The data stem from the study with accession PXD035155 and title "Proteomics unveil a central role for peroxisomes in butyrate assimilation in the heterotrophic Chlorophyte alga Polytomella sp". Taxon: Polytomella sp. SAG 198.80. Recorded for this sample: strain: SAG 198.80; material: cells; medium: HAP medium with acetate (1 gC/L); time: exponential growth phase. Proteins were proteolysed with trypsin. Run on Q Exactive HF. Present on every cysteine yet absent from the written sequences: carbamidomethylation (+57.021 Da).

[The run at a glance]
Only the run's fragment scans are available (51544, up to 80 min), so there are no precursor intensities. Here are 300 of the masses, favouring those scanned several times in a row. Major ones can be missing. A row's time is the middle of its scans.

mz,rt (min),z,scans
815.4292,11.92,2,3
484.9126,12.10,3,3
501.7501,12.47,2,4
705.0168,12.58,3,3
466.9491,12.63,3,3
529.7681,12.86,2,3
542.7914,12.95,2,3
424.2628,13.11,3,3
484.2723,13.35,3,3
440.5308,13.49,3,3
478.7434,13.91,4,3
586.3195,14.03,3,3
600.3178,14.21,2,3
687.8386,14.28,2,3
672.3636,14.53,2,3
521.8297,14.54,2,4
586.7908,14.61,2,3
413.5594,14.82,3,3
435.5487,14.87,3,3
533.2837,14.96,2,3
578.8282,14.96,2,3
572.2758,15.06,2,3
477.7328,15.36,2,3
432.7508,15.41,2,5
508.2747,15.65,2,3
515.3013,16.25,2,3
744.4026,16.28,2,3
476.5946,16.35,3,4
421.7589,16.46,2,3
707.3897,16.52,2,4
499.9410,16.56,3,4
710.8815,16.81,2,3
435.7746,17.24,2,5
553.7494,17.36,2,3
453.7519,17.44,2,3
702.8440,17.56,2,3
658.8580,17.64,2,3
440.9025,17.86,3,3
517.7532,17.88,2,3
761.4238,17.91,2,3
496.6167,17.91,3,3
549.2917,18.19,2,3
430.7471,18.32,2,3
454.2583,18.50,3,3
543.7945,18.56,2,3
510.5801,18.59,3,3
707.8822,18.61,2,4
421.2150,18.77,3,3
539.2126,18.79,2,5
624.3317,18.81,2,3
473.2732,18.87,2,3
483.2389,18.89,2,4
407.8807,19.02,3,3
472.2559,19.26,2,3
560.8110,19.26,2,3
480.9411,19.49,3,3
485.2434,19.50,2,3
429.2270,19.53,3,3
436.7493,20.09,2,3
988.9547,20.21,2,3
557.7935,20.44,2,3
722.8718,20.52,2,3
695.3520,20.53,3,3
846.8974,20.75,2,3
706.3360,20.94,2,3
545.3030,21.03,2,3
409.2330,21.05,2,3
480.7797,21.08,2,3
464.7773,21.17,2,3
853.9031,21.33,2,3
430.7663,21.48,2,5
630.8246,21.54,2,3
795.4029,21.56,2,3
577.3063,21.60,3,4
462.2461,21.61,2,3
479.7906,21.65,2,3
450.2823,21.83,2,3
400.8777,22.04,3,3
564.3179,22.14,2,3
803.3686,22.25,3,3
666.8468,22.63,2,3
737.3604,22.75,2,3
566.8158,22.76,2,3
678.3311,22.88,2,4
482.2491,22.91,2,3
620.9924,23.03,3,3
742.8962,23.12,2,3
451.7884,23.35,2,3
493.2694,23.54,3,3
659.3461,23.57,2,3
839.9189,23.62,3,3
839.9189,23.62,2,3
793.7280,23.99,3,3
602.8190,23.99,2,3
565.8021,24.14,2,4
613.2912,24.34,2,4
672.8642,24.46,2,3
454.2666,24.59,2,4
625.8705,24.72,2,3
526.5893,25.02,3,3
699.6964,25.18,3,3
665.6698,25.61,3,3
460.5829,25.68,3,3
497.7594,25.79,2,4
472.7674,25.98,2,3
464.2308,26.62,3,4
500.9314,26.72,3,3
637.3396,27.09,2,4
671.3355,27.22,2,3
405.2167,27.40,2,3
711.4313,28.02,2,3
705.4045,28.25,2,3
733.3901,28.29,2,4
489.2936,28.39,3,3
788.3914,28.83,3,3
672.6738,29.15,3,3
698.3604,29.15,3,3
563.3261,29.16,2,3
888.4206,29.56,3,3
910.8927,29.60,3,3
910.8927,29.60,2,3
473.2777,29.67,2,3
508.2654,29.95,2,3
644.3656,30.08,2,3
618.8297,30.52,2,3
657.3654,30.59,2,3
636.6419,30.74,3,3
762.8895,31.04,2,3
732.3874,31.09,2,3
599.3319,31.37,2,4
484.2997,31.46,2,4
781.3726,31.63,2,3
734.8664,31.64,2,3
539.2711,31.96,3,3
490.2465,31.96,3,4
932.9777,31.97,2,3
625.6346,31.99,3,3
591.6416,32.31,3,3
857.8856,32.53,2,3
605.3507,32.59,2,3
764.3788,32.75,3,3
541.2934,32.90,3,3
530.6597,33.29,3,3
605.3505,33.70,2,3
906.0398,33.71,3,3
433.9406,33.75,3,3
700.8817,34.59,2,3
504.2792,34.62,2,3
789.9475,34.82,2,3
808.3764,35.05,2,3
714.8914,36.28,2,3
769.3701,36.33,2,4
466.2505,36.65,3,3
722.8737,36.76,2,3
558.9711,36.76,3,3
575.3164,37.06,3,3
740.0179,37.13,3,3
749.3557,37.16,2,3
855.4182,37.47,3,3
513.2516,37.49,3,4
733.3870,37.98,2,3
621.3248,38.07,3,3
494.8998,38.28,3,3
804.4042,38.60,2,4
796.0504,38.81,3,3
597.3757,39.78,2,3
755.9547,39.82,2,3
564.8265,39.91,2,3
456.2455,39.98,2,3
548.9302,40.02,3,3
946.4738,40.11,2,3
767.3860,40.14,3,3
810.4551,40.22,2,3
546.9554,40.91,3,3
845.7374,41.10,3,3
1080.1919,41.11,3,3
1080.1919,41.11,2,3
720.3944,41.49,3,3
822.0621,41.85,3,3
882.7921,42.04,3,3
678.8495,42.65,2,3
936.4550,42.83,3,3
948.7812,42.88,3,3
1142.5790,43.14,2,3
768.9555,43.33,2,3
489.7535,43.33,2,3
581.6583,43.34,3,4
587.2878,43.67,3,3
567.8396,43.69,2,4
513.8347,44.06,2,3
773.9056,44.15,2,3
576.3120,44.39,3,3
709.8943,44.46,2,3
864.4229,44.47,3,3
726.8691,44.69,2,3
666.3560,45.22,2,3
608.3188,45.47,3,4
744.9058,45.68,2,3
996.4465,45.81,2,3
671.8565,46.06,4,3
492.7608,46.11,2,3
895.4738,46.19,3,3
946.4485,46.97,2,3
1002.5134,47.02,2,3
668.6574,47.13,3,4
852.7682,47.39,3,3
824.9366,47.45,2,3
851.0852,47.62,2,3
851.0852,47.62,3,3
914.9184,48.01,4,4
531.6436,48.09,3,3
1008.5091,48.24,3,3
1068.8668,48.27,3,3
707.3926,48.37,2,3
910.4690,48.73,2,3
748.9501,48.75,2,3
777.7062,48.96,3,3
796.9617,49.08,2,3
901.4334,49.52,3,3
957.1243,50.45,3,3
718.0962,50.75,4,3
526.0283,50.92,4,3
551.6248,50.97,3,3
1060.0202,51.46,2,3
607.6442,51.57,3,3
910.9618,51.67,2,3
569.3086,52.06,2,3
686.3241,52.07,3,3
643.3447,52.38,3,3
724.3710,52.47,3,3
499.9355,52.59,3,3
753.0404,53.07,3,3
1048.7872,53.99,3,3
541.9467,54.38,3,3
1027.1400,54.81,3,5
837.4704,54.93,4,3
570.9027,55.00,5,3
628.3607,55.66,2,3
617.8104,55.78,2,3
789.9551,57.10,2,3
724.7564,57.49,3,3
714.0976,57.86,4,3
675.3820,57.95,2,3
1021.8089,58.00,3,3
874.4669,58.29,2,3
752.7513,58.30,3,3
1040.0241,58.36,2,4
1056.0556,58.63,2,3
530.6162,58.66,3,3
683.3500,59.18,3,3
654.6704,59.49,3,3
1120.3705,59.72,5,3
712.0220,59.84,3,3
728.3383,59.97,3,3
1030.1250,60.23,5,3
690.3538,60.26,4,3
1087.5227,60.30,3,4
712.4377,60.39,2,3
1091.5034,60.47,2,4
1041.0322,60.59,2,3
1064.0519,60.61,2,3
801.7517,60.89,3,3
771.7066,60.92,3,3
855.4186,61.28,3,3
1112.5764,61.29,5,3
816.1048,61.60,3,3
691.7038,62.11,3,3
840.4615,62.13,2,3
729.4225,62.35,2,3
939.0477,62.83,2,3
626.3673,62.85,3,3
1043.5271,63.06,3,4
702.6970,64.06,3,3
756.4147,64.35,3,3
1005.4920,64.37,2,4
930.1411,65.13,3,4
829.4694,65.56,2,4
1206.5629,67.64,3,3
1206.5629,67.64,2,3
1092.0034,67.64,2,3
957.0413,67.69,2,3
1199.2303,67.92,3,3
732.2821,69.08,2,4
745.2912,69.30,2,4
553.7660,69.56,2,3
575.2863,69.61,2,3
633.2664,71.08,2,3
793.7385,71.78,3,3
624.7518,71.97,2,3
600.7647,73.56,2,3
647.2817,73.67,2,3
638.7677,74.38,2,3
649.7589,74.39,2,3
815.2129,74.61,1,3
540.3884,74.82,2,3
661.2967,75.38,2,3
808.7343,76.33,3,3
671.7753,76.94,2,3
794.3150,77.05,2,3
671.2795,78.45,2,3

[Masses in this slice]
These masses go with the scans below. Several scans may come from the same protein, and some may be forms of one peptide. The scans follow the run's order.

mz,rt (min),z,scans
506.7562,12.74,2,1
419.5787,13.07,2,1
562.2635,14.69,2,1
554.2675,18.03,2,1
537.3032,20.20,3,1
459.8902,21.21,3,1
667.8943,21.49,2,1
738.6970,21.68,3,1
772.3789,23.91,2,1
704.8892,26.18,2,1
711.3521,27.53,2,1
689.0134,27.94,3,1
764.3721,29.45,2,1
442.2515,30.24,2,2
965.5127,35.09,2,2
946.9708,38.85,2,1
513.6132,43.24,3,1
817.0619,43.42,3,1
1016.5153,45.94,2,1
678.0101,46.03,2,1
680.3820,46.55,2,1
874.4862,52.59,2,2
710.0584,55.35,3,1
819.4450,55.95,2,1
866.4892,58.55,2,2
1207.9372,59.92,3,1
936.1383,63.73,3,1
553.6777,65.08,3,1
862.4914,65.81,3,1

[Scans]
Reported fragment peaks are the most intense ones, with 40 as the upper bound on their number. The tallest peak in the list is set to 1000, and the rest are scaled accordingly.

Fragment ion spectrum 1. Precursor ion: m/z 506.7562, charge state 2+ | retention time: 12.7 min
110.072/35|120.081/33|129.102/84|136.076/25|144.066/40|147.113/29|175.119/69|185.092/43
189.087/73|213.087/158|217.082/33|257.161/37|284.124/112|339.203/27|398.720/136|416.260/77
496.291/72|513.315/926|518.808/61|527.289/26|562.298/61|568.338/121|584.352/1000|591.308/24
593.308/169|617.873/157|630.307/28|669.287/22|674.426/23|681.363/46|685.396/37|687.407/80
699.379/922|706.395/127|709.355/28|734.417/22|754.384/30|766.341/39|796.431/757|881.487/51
Top hit: DTPDAPGLAR - high
Annotated peaks:
| m/z | ion |
|---|---|
| 175.119 | y1 |
| 185.092 | internal PD-CO |
| 189.087 | a2 |
| 213.087 | internal PD |
| 217.082 | b2 |
| 257.161 | y5^2+ |
| 284.124 | internal PDA |
| 339.203 | internal APGL |
| 398.720 | y8^2+ |
| 416.260 | y4 |
| 496.291 | y5-NH3 |
| 513.315 | y5 |
| 584.352 | y6 |
| 681.363 | y7-H2O |
| 699.379 | y7 |
| 796.431 | y8 |

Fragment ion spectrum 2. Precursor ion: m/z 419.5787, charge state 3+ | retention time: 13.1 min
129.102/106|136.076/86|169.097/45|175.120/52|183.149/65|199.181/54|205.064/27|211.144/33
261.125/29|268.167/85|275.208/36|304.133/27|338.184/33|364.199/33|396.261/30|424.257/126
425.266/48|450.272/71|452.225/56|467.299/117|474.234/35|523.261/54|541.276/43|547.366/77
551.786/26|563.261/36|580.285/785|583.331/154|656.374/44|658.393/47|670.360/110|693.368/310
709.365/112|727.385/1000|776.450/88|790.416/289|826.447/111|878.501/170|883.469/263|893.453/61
Top hit: AERQLVRDIR picked at isotope +1 - very low; ERVGVEGRLNK - very low
More than one peptide fits the precursor and some of the fragments.
Annotated peaks (best match):
| m/z | ion |
|---|---|
| 175.120 | y1 |
| 450.272 | y7^2+ |
| 658.393 | y5 |
Apparently also in the isolation window: LLM[Oxidation]GVGSGTHIR [z=3] - y5 583.331, y6 670.360, y7 727.385, y9 883.469

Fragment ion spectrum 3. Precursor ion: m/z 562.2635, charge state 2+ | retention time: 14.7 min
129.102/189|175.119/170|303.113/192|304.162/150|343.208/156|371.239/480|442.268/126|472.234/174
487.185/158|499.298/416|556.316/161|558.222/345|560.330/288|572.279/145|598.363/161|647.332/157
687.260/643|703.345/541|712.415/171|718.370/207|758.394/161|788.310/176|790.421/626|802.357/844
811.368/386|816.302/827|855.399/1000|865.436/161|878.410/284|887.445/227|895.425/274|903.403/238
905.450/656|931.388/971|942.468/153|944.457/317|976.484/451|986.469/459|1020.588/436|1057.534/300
Top hit: M[Oxidation]ADSFNVPAR - high
Annotated peaks:
| m/z | ion |
|---|---|
| 175.119 | y1 |
| 343.208 | y3 |
| 556.316 | y5 |
| 790.421 | y7 |
| 905.450 | y8 |
| 931.388 | b9-H2O |
| 976.484 | y9 |

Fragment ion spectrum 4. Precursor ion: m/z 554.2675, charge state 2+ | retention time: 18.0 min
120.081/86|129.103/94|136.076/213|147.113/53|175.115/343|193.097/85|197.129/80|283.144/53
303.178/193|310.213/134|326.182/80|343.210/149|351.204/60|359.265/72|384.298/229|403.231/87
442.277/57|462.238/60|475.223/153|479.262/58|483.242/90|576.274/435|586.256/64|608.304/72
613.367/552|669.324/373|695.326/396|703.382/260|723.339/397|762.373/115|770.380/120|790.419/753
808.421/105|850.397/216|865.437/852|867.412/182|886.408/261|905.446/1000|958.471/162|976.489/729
Compared with scan 3, the neutral mass is about 15.99 Da lighter. Shared peaks include that scan's y3, y7, y8 and y9.
Top hit: MADSFNVPAR - high
Annotated peaks:
| m/z | ion |
|---|---|
| 120.081 | imm(F) |
| 326.182 | y3-NH3 |
| 343.210 | y3 |
| 442.277 | y4 |
| 703.382 | y6 |
| 790.419 | y7 |
| 905.446 | y8 |
| 958.471 | y9-H2O |
| 976.489 | y9 |
Apparently also in the isolation window: AAVGLSEQGFK [z=2] - y1 147.113, y3 351.204, y4 479.262, y5 608.304, y7 808.421, y8 865.437

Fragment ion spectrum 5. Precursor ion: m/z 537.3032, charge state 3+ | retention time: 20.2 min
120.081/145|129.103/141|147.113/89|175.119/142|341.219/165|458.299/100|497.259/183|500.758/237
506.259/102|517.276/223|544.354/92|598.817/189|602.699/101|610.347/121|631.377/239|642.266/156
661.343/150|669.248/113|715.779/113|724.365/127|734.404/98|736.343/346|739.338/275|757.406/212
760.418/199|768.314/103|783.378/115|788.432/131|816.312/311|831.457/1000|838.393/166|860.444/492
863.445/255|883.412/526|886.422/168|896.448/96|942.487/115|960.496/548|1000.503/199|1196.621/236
Top hit: KSVVPVHEEFPTLK - fairly high
Annotated peaks:
| m/z | ion |
|---|---|
| 120.081 | imm(F) |
| 129.103 | y1-H2O |
| 147.113 | y1 |
| 458.299 | y4 |
| 500.758 | y8^2+ |
| 598.817 | y10^2+ |
| 734.404 | y6 |
| 863.445 | y7 |
| 1000.503 | y8 |
| 1196.621 | y10 |

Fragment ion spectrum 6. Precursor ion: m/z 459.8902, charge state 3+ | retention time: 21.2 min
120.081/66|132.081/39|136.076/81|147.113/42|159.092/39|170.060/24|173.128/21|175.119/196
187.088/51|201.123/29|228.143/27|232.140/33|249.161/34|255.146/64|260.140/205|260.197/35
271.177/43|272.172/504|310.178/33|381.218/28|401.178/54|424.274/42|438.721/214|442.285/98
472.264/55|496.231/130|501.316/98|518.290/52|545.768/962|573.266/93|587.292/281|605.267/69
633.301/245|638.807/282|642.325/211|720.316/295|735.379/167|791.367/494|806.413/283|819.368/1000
Top hit: TWVDRFDGEPR - high
Annotated peaks:
| m/z | ion |
|---|---|
| 120.081 | imm(F) |
| 159.092 | imm(W) |
| 175.119 | y1 |
| 255.146 | y2-NH3 |
| 260.140 | a2 |
| 272.172 | y2 |
| 438.721 | y7^2+ |
| 496.231 | y8^2+ |
| 545.768 | y9^2+ |
| 573.266 | y5 |
| 638.807 | y10^2+ |

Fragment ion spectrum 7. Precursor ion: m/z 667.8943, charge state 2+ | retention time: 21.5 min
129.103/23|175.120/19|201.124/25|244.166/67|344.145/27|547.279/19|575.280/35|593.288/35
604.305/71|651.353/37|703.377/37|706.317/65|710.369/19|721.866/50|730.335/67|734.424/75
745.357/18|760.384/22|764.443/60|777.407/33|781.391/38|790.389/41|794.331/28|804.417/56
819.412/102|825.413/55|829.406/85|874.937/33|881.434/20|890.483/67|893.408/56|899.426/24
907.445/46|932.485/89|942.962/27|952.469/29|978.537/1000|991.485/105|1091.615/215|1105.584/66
Top hit: SGRPGPVLVDIPK - low
Annotated peaks:
| m/z | ion |
|---|---|
| 129.103 | y1-H2O |
| 244.166 | y2 |
| 651.353 | b7 |
| 764.443 | b8 |
| 978.537 | b10 |
| 1091.615 | b11 |

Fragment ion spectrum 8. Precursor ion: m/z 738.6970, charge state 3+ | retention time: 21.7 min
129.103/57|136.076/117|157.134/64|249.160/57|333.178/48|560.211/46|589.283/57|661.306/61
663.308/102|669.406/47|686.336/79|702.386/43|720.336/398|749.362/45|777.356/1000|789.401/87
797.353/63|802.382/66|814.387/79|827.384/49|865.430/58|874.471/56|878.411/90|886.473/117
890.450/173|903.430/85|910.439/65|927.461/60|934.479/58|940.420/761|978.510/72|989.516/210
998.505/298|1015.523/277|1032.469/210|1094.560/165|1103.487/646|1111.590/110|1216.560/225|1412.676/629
Top hit: AIQNSCKPVIYYGGGCLDAK - fairly high
Annotated peaks:
| m/z | ion |
|---|---|
| 129.103 | y1-H2O |
| 136.076 | imm(Y) |
| 157.134 | a2 |
| 333.178 | y3 |
| 663.308 | y6 |
| 720.336 | y7 |
| 777.356 | y8 |
| 802.382 | b7 |
| 940.420 | y9 |
| 998.505 | b9 |
| 1094.560 | b10-NH3 |
| 1103.487 | y10 |
| 1111.590 | b10 |
| 1216.560 | y11 |
| 1412.676 | y13 |

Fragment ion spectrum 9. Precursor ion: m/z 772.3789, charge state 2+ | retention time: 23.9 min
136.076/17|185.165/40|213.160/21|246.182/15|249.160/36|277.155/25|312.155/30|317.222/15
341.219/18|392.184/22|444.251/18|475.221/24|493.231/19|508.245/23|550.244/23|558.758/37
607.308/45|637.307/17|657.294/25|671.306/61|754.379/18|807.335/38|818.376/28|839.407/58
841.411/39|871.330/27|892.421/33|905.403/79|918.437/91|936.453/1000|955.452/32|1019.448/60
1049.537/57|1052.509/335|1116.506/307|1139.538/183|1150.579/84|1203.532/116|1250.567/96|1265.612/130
Top hit: LVQSPNSFYM[Oxidation]DVK - high
Annotated peaks:
| m/z | ion |
|---|---|
| 136.076 | imm(Y) |
| 185.165 | a2 |
| 213.160 | b2 |
| 246.182 | y2 |
| 341.219 | b3 |
| 508.245 | y4 |
| 550.244 | y9-NH3^2+ |
| 558.758 | y9^2+ |
| 607.308 | y5-CH4SO |
| 657.294 | y11-H2O^2+ |
| 671.306 | y5 |
| 754.379 | y6-CH4SO |
| 818.376 | y6 |
| 841.411 | y7-CH4SO |
| 905.403 | y7 |
| 955.452 | y8-CH4SO |
| 1019.448 | y8 |
| 1052.509 | y9-CH4SO |
| 1116.506 | y9 |
| 1139.538 | y10-CH4SO |
| 1203.532 | y10 |

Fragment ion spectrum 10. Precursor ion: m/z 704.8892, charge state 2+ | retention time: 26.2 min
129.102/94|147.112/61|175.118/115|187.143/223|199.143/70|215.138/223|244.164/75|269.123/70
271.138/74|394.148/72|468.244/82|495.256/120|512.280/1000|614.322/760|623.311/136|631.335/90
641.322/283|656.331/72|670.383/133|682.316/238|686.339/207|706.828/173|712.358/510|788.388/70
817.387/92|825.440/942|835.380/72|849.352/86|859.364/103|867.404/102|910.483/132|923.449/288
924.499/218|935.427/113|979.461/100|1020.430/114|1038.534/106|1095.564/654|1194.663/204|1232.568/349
Top hit: TLVGNVLAEPGNPK - high
Annotated peaks:
| m/z | ion |
|---|---|
| 129.102 | y1-H2O |
| 147.112 | y1 |
| 187.143 | a2 |
| 215.138 | b2 |
| 244.164 | y2 |
| 269.123 | internal PGN |
| 271.138 | internal VGN |
| 468.244 | b5-NH3 |
| 495.256 | y5-NH3 |
| 512.280 | y5 |
| 623.311 | y6-H2O |
| 641.322 | y6 |
| 712.358 | y7 |
| 825.440 | y8 |
| 1095.564 | y11 |

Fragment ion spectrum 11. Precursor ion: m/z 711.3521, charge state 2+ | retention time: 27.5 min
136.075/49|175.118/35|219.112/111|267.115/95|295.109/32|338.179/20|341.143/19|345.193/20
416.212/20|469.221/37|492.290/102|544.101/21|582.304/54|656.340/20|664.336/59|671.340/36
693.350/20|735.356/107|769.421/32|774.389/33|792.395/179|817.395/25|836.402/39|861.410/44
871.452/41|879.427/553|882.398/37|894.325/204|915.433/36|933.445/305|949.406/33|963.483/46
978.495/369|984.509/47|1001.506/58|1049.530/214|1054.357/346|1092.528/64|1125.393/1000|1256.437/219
Top hit: GSDLAVSGAGDGFIR - high
Annotated peaks:
| m/z | ion |
|---|---|
| 175.118 | y1 |
| 492.290 | y4 |
| 664.336 | y6 |
| 774.389 | y8-H2O |
| 792.395 | y8 |
| 861.410 | y9-H2O |
| 879.427 | y9 |
| 978.495 | y10 |
| 1049.530 | y11 |

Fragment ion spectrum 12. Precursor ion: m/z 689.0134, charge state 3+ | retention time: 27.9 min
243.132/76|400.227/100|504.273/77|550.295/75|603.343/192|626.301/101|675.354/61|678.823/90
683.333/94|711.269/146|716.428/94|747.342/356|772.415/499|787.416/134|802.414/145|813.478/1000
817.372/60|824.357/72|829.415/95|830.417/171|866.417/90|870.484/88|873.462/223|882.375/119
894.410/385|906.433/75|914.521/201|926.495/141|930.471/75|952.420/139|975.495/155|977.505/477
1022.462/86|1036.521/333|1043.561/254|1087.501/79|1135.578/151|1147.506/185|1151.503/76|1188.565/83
Top hit: RM[Oxidation]IGTDGFQETPIVEVTR - fairly high
Annotated peaks:
| m/z | ion |
|---|---|
| 504.273 | y4 |
| 603.343 | y5 |
| 683.333 | precursor-NH3^3+ |
| 716.428 | y6 |
| 747.342 | b7 |
| 813.478 | y7 |
| 866.417 | a8 |
| 894.410 | b8 |
| 914.521 | y8 |
| 1022.462 | b9 |
| 1043.561 | y9 |
| 1151.503 | b10 |

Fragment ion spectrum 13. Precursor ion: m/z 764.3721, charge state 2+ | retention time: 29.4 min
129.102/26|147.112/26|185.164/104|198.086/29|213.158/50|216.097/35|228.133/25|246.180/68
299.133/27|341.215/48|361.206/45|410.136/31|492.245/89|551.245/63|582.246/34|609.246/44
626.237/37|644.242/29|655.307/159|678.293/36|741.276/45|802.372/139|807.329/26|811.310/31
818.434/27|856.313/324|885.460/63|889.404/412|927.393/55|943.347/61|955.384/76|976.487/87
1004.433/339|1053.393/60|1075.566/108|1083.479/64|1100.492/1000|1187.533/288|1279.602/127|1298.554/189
Compared with scan 9, the neutral mass is about 16.01 Da lighter. Shared peaks include that scan's b2, b3 and y2. Moved by the same mass: that scan's y5 to 655.307, y6 to 802.372, y7 to 889.404, y9 to 1100.492, y10 to 1187.533.
Top hit: LVQSPNSFYMDVK - high
Annotated peaks:
| m/z | ion |
|---|---|
| 129.102 | y1-H2O |
| 147.112 | y1 |
| 185.164 | a2 |
| 198.086 | internal QS-H2O |
| 213.158 | b2 |
| 216.097 | internal QS |
| 228.133 | internal VQ |
| 246.180 | y2 |
| 299.133 | internal SPN |
| 341.215 | b3 |
| 361.206 | y3 |
| 410.136 | internal YMD |
| 492.245 | y4 |
| 655.307 | y5 |
| 802.372 | y6 |
| 889.404 | y7 |
| 1083.479 | y9-NH3 |
| 1100.492 | y9 |
| 1187.533 | y10 |
| 1298.554 | y11-NH3 |

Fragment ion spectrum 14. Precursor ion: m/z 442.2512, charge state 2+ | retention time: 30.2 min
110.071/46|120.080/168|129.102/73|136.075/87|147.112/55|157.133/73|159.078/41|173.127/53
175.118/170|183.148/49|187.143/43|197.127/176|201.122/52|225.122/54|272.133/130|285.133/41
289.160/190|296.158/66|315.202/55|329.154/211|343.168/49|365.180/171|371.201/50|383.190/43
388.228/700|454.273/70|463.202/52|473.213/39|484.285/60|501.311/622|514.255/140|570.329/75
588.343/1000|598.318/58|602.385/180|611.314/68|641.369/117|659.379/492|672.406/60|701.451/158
Top hit: no peptide assigned

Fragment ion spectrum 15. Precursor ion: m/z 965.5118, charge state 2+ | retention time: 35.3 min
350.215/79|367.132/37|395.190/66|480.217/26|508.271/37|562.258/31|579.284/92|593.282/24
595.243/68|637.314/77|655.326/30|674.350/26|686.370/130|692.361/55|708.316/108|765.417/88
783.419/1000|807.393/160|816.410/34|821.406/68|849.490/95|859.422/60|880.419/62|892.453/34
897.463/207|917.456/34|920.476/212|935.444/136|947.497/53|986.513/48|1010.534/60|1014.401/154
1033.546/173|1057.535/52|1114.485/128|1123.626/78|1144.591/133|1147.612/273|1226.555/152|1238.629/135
Top hit: VLHNDIDLLNPPAELEK - high
Annotated peaks:
| m/z | ion |
|---|---|
| 350.215 | b3 |
| 367.132 | internal HND |
| 395.190 | internal PPAE |
| 480.217 | internal LHND |
| 508.271 | b9-H2O^2+ |
| 562.258 | b5-NH3 |
| 579.284 | b5 |
| 637.314 | internal PPAELE |
| 674.350 | b6-H2O |
| 686.370 | y6 |
| 692.361 | b6 |
| 765.417 | y7-H2O |
| 783.419 | y7 |
| 807.393 | b7 |
| 859.422 | y15^2+ |
| 880.419 | y8-NH3 |
| 892.453 | b16^2+ |
| 897.463 | y8 |
| 920.476 | b8 |
| 1010.534 | y9 |
| 1033.546 | b9 |
| 1123.626 | y10 |
| 1147.612 | b10 |

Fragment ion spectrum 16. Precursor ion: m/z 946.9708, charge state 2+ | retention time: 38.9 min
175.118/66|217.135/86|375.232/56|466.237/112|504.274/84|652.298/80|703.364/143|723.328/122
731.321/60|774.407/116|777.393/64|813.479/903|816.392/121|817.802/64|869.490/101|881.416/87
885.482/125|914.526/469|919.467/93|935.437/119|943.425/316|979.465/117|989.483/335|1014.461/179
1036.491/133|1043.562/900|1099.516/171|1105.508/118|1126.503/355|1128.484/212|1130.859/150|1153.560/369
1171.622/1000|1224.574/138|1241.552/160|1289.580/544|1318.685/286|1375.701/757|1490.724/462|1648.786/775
Relative to scan 12, this peptide measures about 172.09 Da lighter. Recurring here: scan 12's y4, y7, y8 and y9.
Top hit: MIGTDGFQETPIVEVTR - high
Annotated peaks:
| m/z | ion |
|---|---|
| 175.118 | y1 |
| 217.135 | a2 |
| 375.232 | y3 |
| 504.274 | y4 |
| 813.479 | y7 |
| 816.392 | y15-NH3^2+ |
| 914.526 | y8 |
| 1043.562 | y9 |
| 1171.622 | y10 |
| 1318.685 | y11 |
| 1375.701 | y12 |
| 1490.724 | y13 |
| 1648.786 | y15 |

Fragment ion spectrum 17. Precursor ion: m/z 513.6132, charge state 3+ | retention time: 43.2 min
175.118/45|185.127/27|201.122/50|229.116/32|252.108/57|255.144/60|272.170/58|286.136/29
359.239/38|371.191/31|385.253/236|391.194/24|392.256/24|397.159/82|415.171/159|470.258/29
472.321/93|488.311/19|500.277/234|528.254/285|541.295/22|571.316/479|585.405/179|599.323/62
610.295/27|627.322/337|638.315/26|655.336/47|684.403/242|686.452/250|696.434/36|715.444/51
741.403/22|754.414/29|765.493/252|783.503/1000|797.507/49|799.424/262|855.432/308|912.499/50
Top hit: HNYLVLDIADIPR - high
Annotated peaks:
| m/z | ion |
|---|---|
| 175.118 | y1 |
| 185.127 | internal IA |
| 201.122 | internal LD-CO |
| 229.116 | internal LD |
| 252.108 | b2 |
| 255.144 | y2-NH3 |
| 272.170 | y2 |
| 385.253 | y3 |
| 391.194 | internal NYL |
| 397.159 | b3-H2O |
| 415.171 | b3 |
| 500.277 | y4 |
| 528.254 | b4 |
| 571.316 | y5 |
| 599.323 | a5 |
| 610.295 | b5-NH3 |
| 627.322 | b5 |
| 684.403 | y6 |
| 799.424 | y7 |
| 855.432 | b7 |

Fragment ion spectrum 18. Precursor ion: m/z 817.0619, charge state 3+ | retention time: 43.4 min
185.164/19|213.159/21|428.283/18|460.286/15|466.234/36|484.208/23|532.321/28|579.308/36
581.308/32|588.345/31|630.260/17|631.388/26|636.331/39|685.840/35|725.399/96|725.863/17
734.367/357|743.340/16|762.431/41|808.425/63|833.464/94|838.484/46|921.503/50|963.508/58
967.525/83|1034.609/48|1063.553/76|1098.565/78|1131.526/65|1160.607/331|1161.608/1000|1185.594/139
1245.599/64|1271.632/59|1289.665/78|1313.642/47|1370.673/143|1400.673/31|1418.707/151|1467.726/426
Top hit: EGVDTVFAYPGGASMEIHQALTR - fairly high
Annotated peaks:
| m/z | ion |
|---|---|
| 460.286 | y4 |
| 588.345 | y5 |
| 685.840 | y13^2+ |
| 725.399 | y6 |
| 734.367 | y14^2+ |
| 838.484 | y7 |
| 967.525 | y8 |
| 1098.565 | y9 |
| 1185.594 | y10 |
| 1313.642 | y12 |
| 1370.673 | y13 |
| 1467.726 | y14 |

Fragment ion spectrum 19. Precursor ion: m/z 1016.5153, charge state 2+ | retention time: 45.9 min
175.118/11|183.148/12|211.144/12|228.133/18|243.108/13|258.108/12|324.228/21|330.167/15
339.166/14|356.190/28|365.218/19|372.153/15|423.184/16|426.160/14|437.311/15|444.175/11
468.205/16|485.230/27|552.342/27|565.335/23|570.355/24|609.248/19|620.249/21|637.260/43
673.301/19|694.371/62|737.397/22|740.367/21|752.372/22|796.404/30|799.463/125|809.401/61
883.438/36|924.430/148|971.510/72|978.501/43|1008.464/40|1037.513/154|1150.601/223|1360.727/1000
Top hit: LNQEGEPILIDDESLFAK picked at isotope +1 - high
Annotated peaks:
| m/z | ion |
|---|---|
| 183.148 | internal PI-CO |
| 211.144 | internal PI |
| 228.133 | b2 |
| 243.108 | internal NQ |
| 258.108 | internal QE |
| 324.228 | internal PIL |
| 330.167 | internal ESL |
| 339.166 | b3-NH3 |
| 356.190 | b3 |
| 365.218 | y3 |
| 437.311 | internal PILI |
| 468.205 | b4-NH3 |
| 485.230 | b4 |
| 565.335 | y5 |
| 694.371 | y6 |
| 809.401 | y7 |
| 924.430 | y8 |
| 1037.513 | y9 |
| 1150.601 | y10 |
| 1360.727 | y12 |

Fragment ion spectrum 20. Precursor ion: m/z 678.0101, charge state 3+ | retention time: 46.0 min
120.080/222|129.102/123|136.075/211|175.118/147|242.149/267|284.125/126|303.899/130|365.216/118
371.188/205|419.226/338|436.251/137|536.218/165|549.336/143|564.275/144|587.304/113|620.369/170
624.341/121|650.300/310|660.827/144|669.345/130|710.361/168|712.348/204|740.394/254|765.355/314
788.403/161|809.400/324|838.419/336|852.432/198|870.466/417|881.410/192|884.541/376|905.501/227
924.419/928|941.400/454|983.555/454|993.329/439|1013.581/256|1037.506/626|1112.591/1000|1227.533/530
Top hit: LNQEGEPILIDDESLFAK picked at isotope +1 - low; LN[Deamidated]QEGEPILIDDESLFAK - low
Either deamidation, or the instrument picked a heavier isotope.
Annotated peaks (best match):
| m/z | ion |
|---|---|
| 120.080 | imm(F) |
| 129.102 | y1-H2O |
| 284.125 | internal GEP |
| 365.216 | y3 |
| 419.226 | internal SLFA |
| 809.400 | y7 |
| 838.419 | y15^2+ |
| 924.419 | y8 |
| 1037.506 | y9 |

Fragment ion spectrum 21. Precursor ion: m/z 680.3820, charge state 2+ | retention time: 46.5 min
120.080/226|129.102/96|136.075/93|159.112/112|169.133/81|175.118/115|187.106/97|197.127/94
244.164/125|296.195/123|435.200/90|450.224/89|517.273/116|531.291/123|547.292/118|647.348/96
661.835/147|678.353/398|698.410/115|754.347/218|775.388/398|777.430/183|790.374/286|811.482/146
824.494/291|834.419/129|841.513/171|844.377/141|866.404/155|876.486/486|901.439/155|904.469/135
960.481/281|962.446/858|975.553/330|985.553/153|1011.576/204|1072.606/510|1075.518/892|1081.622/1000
Top hit: SVTPVVVFWTPK - high
Annotated peaks:
| m/z | ion |
|---|---|
| 120.080 | imm(F) |
| 129.102 | y1-H2O |
| 159.112 | a2 |
| 187.106 | b2 |
| 244.164 | y2 |
| 296.195 | internal PVV |
| 435.200 | internal FWT |
| 531.291 | y4 |
| 678.353 | y5 |
| 777.430 | y6 |
| 876.486 | y7 |
| 975.553 | y8 |
| 1072.606 | y9 |

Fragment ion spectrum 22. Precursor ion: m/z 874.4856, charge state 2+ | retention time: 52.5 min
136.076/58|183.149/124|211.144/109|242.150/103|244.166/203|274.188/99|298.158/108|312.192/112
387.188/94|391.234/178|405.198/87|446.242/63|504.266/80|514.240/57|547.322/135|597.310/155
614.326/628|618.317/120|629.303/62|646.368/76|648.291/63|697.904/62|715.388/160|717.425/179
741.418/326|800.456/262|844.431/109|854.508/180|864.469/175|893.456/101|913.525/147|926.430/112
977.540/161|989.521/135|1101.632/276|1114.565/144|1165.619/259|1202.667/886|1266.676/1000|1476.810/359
Top hit: TGIPLTSTLM[Oxidation]GIGVFPK - high
Annotated peaks:
| m/z | ion |
|---|---|
| 244.166 | y2 |
| 312.192 | internal PLT |
| 391.234 | y3 |
| 547.322 | y5 |
| 717.425 | y7 |
| 864.469 | y8 |
| 977.540 | y9 |
| 1101.632 | y11-CH4SO |
| 1165.619 | y11 |
| 1266.676 | y12 |
| 1476.810 | y14 |

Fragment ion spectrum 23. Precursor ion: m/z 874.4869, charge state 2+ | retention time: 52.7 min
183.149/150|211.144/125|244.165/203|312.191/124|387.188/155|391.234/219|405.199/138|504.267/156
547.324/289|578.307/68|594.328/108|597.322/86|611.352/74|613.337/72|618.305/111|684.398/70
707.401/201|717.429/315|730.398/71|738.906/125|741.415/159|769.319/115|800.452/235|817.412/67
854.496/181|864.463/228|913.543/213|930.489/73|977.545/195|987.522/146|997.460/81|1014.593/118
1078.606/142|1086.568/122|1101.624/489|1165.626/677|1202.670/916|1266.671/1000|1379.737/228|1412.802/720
The same precursor as scan 22 and at about the same time. Recurring here: that scan's y2, y3, y5, y7, y8, y9, y11 and y12.
Top hit: TGIPLTSTLM[Oxidation]GIGVFPK - high
Annotated peaks:
| m/z | ion |
|---|---|
| 183.149 | internal IP-CO |
| 211.144 | internal IP |
| 244.165 | y2 |
| 312.191 | internal PLT |
| 391.234 | y3 |
| 547.324 | y5 |
| 717.429 | y7 |
| 730.398 | y14-NH3^2+ |
| 738.906 | y14^2+ |
| 864.463 | y8 |
| 913.543 | y9-CH4SO |
| 977.545 | y9 |
| 1014.593 | y10-CH4SO |
| 1078.606 | y10 |
| 1101.624 | y11-CH4SO |
| 1165.626 | y11 |
| 1202.670 | y12-CH4SO |
| 1266.671 | y12 |

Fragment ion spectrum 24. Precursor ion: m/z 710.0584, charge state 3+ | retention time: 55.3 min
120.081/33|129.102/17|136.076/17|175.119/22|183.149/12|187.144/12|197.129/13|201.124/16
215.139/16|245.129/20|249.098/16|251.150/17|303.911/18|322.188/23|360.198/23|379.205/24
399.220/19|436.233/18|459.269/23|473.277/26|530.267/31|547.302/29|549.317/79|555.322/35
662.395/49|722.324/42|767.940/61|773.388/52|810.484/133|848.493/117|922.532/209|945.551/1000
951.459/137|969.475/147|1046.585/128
Top hit: QHLSVFEAGLTPSVLLNFR - high
Annotated peaks:
| m/z | ion |
|---|---|
| 120.081 | imm(F) |
| 175.119 | y1 |
| 187.144 | internal LT-CO |
| 197.129 | internal LT-H2O |
| 201.124 | internal LS |
| 215.139 | internal LT |
| 249.098 | b2-NH3 |
| 251.150 | internal HL |
| 322.188 | y2 |
| 379.205 | b3 |
| 399.220 | internal LTPS |
| 436.233 | y3 |
| 473.277 | y8^2+ |
| 547.302 | b5-H2O |
| 549.317 | y4 |
| 662.395 | y5 |
| 848.493 | y7 |
| 945.551 | y8 |
| 951.459 | b9-H2O |
| 969.475 | b9 |
| 1046.585 | y9 |

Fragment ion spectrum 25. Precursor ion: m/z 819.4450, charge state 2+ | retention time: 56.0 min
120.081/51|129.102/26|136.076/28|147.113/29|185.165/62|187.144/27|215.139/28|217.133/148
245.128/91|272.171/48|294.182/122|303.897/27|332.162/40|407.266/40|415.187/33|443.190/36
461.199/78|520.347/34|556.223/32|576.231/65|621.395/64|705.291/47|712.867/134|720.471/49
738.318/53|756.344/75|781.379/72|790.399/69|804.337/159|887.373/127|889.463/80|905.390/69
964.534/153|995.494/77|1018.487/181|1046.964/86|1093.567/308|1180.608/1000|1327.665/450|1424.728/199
Top hit: IVPFSEDEVTLIFK picked at isotope +1 - high
Annotated peaks:
| m/z | ion |
|---|---|
| 120.081 | imm(F) |
| 129.102 | y1-H2O |
| 147.113 | y1 |
| 185.165 | a2 |
| 187.144 | internal TL-CO |
| 215.139 | internal TL |
| 217.133 | internal PF-CO |
| 245.128 | internal PF |
| 294.182 | y2 |
| 332.162 | internal PFS |
| 407.266 | y3 |
| 461.199 | internal PFSE |
| 520.347 | y4 |
| 576.231 | internal PFSED |
| 621.395 | y5 |
| 712.867 | y12^2+ |
| 720.471 | y6 |
| 964.534 | y8 |
| 1093.567 | y9 |
| 1180.608 | y10 |
| 1327.665 | y11 |
| 1424.728 | y12 |

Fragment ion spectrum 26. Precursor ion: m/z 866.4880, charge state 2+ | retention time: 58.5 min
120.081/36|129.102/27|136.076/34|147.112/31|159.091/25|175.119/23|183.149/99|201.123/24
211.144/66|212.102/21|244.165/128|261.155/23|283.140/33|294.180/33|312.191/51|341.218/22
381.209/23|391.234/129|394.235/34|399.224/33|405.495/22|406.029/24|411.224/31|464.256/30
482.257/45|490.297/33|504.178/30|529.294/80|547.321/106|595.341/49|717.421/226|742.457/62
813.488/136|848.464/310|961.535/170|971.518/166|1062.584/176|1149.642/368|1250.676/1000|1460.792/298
Against scan 22, the neutral mass is about 16.00 Da lighter. Recurring here: scan 22's y2, y3, y5 and y7. Shifted by that mass: that scan's y8 to 848.464, y9 to 961.535, y11 to 1149.642, y12 to 1250.676, y14 to 1460.792.
Top hit: TGIPLTSTLMGIGVFPK - high
Annotated peaks:
| m/z | ion |
|---|---|
| 120.081 | imm(F) |
| 129.102 | y1-H2O |
| 147.112 | y1 |
| 183.149 | internal IP-CO |
| 211.144 | internal IP |
| 244.165 | y2 |
| 294.180 | internal PLT-H2O |
| 312.191 | internal PLT |
| 391.234 | y3 |
| 399.224 | internal PLTS |
| 490.297 | y4 |
| 547.321 | y5 |
| 717.421 | y7 |
| 848.464 | y8 |
| 961.535 | y9 |
| 1062.584 | y10 |
| 1149.642 | y11 |
| 1250.676 | y12 |
| 1460.792 | y14 |

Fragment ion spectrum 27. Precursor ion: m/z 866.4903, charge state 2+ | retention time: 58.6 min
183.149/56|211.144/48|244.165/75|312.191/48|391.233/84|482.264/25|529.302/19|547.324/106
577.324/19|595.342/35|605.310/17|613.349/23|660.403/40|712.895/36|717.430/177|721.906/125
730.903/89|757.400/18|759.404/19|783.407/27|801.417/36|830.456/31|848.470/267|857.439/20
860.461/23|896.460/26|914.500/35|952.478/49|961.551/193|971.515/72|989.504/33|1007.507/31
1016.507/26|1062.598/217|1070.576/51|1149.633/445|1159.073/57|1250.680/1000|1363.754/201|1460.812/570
Same precursor as scan 26 and at about the same time. The peaks in common include scan 26's y5, y7, y8, y9, y10, y11, y12 and y14.
Top hit: TGIPLTSTLMGIGVFPK - high
Annotated peaks:
| m/z | ion |
|---|---|
| 183.149 | internal IP-CO |
| 211.144 | internal IP |
| 244.165 | y2 |
| 312.191 | internal PLT |
| 391.233 | y3 |
| 547.324 | y5 |
| 660.403 | y6 |
| 717.430 | y7 |
| 721.906 | y14-H2O^2+ |
| 730.903 | y14^2+ |
| 848.470 | y8 |
| 961.551 | y9 |
| 1062.598 | y10 |
| 1149.633 | y11 |
| 1250.680 | y12 |
| 1363.754 | y13 |
| 1460.812 | y14 |

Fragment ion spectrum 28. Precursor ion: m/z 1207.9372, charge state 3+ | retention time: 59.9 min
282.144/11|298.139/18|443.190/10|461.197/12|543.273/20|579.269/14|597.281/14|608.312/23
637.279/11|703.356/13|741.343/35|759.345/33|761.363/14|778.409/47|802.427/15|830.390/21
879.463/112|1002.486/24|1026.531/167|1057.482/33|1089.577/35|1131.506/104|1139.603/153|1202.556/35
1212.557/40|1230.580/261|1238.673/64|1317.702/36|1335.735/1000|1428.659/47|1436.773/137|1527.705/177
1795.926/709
Top hit: ASLEASEKGEEVPEAPTTPDFTPVLFTGLFQSAR - fairly high
Annotated peaks:
| m/z | ion |
|---|---|
| 298.139 | internal PEA |
| 461.197 | internal TPDF |
| 597.281 | internal PEAPTT |
| 608.312 | y5 |
| 778.409 | y7 |
| 879.463 | y8 |
| 1026.531 | y9 |
| 1131.506 | b11 |
| 1139.603 | y10 |
| 1212.557 | b12-H2O |
| 1230.580 | b12 |
| 1238.673 | y11 |
| 1317.702 | y12-H2O |
| 1335.735 | y12 |
| 1436.773 | y13 |
| 1527.705 | b15 |
| 1795.926 | y16 |

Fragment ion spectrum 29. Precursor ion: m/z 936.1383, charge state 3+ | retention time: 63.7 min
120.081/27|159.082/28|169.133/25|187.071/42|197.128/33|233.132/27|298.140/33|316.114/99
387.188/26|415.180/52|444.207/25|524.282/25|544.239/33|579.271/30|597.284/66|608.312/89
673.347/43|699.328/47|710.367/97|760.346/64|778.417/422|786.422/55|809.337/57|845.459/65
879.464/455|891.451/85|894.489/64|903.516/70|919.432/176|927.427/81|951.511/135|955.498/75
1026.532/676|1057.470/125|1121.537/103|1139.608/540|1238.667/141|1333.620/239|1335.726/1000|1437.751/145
Relative to scan 28, the neutral mass is about 815.40 Da lighter. Shared peaks include scan 28's y5, y7, y8, y9, y10, y11 and y12. Moved by the same mass: scan 28's b11 to 316.114 (b3 here), b12 to 415.180 (b4 here).
Top hit: GEEVPEAPTTPDFTPVLFTGLFQSAR - fairly high
Annotated peaks:
| m/z | ion |
|---|---|
| 120.081 | imm(F) |
| 169.133 | internal VP-CO |
| 187.071 | b2 |
| 197.128 | internal VP |
| 298.140 | internal PEA |
| 316.114 | b3 |
| 387.188 | a4 |
| 415.180 | b4 |
| 597.284 | internal PEAPTT |
| 608.312 | y5 |
| 778.417 | y7 |
| 879.464 | y8 |
| 1026.532 | y9 |
| 1139.608 | y10 |
| 1238.667 | y11 |
| 1335.726 | y12 |

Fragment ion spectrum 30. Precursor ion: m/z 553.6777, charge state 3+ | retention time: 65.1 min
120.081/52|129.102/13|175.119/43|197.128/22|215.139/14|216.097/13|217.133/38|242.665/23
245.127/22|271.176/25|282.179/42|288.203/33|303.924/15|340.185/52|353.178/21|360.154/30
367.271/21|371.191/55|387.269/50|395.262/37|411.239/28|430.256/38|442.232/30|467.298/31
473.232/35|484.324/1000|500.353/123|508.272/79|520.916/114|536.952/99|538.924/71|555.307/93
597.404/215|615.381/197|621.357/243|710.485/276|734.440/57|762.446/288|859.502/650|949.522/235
Top hit: LPALPELSQLIPVLR - high
Annotated peaks:
| m/z | ion |
|---|---|
| 175.119 | y1 |
| 197.128 | internal PV |
| 216.097 | internal SQ |
| 242.665 | y4^2+ |
| 271.176 | y2-NH3 |
| 282.179 | b3 |
| 288.203 | y2 |
| 340.185 | internal LPE |
| 367.271 | a4 |
| 387.269 | y3 |
| 395.262 | b4 |
| 467.298 | y4-NH3 |
| 484.324 | y4 |
| 508.272 | internal PALPE |
| 597.404 | y5 |
| 621.357 | b6 |
| 710.485 | y6 |
| 734.440 | b7 |
| 949.522 | b9 |

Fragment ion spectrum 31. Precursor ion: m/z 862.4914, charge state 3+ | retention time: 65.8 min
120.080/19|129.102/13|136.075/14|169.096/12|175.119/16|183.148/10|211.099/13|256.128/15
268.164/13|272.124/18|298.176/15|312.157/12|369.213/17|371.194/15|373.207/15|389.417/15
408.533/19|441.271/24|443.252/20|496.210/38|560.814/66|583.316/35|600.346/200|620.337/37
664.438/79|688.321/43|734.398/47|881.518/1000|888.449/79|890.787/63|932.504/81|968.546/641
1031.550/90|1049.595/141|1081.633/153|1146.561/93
Top hit: TTLGLTYSLVAAEALLSPAIPSVAAR - fairly high
Annotated peaks:
| m/z | ion |
|---|---|
| 136.075 | imm(Y) |
| 169.096 | internal PA |
| 175.119 | y1 |
| 256.128 | internal SPA |
| 272.124 | internal AAE |
| 298.176 | b3-H2O |
| 369.213 | internal LSPA |
| 371.194 | internal VAAE |
| 373.207 | b4 |
| 583.316 | y6-NH3 |
| 600.346 | y6 |
| 881.518 | y9 |
| 932.504 | b9-H2O |
| 968.546 | y10 |
| 1081.633 | y11 |

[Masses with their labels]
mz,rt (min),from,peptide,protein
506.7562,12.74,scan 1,DTPDAPGLAR,Uncharacterized protein (A0A7S0VAM7)
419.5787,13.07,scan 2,AERQLVRDIR picked at isotope +1 (only a guess),-
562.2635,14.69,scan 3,M[Oxidation]ADSFNVPAR,Acetolactate synthase (A0A7S0YXN6)
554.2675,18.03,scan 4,MADSFNVPAR,Acetolactate synthase (A0A7S0YXN6)
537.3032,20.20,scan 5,KSVVPVHEEFPTLK,Uncharacterized protein (A0A7S0YKC3)
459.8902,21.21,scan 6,TWVDRFDGEPR,Acetolactate synthase (A0A7S0YXN6)
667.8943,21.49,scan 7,SGRPGPVLVDIPK (only a guess),"Acetolactate synthase (A0A7S0YXN6), if the peptide is right"
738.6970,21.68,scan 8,AIQNSCKPVIYYGGGCLDAK,Acetolactate synthase (A0A7S0YXN6)
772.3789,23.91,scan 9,LVQSPNSFYM[Oxidation]DVK,40S ribosomal protein S27 (A0A7S0V6I5)
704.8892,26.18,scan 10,TLVGNVLAEPGNPK,UBX domain-containing protein (A0A7S0UJM2)
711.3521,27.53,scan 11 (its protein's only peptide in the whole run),GSDLAVSGAGDGFIR,Uncharacterized protein (A0A7S0UU96) (rests on one peptide)
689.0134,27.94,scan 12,RM[Oxidation]IGTDGFQETPIVEVTR,Acetolactate synthase (A0A7S0YXN6)
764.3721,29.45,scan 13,LVQSPNSFYMDVK,40S ribosomal protein S27 (A0A7S0V6I5)
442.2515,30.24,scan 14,unknown,-
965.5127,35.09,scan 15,VLHNDIDLLNPPAELEK,40S ribosomal protein S27 (A0A7S0V6I5)
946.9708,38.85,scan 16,MIGTDGFQETPIVEVTR,Acetolactate synthase (A0A7S0YXN6)
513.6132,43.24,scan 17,HNYLVLDIADIPR,Acetolactate synthase (A0A7S0YXN6)
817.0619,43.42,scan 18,EGVDTVFAYPGGASMEIHQALTR,Acetolactate synthase (A0A7S0YXN6)
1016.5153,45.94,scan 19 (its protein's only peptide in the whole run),LNQEGEPILIDDESLFAK picked at isotope +1,Chloride conductance regulatory protein ICln (A0A7S0URW6) (rests on one peptide)
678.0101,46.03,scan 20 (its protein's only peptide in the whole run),LNQEGEPILIDDESLFAK picked at isotope +1 (uncertain),Chloride conductance regulatory protein ICln (A0A7S0URW6) (rests on one peptide)
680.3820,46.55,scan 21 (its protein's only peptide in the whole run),SVTPVVVFWTPK,Uncharacterized protein (A0A7S0YQS8) (rests on one peptide)
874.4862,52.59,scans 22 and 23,TGIPLTSTLM[Oxidation]GIGVFPK,Acetolactate synthase (A0A7S0YXN6)
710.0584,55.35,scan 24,QHLSVFEAGLTPSVLLNFR,UBX domain-containing protein (A0A7S0UJM2)
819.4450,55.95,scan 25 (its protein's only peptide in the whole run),IVPFSEDEVTLIFK picked at isotope +1,Chloride conductance regulatory protein ICln (A0A7S0URW6) (rests on one peptide)
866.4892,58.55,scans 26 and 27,TGIPLTSTLMGIGVFPK,Acetolactate synthase (A0A7S0YXN6)
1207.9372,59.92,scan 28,ASLEASEKGEEVPEAPTTPDFTPVLFTGLFQSAR,Uncharacterized protein (A0A7S0YKC3)
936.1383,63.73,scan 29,GEEVPEAPTTPDFTPVLFTGLFQSAR,Uncharacterized protein (A0A7S0YKC3)
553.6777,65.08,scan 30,LPALPELSQLIPVLR,Acetolactate synthase (A0A7S0YXN6)
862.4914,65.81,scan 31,TTLGLTYSLVAAEALLSPAIPSVAAR,Uncharacterized protein (A0A7S0VAM7)

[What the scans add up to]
- Scans 1 and 31: 2 peptides of Uncharacterized protein (PPAR00522_LOCUS15600, A0A7S0VAM7, Polytomella parva). These scans cover residues 203-228 and 330-339 of its 556 residues.
- Scans 3, 4, 6, 8, 12, 16, 17, 18, 22, 23, 26, 27 and 30: 9 peptides of Acetolactate synthase (PPAR00522_LOCUS22260, A0A7S0YXN6, Polytomella parva). These scans cover residues 77-87, 100-122, 189-206, 211-223, 270-304, 314-330 and 606-615 of its 672 residues. Scan 7 may belong here too.
- Scans 5, 28 and 29: 3 peptides of Uncharacterized protein (PPAR00522_LOCUS15023, A0A7S0YKC3, Polytomella parva). These scans cover residues 56-69 and 109-142 of its 298 residues.
- Scans 9, 13 and 15: 2 peptides of 40S ribosomal protein S27 (PPAR00522_LOCUS13828, A0A7S0V6I5, Polytomella parva). These scans cover residues 19-35 and 43-55 of its 103 residues.
- Scans 10 and 24: 2 peptides of UBX domain-containing protein (PPAR00522_LOCUS1003, A0A7S0UJM2, Polytomella parva). These scans cover residues 130-143 and 442-460 of its 489 residues.
- Scans 19, 20 and 25: 2 peptides of Chloride conductance regulatory protein ICln (PPAR00522_LOCUS6653, A0A7S0URW6, Polytomella parva). These scans cover residues 18-35 and 137-150 of its 232 residues.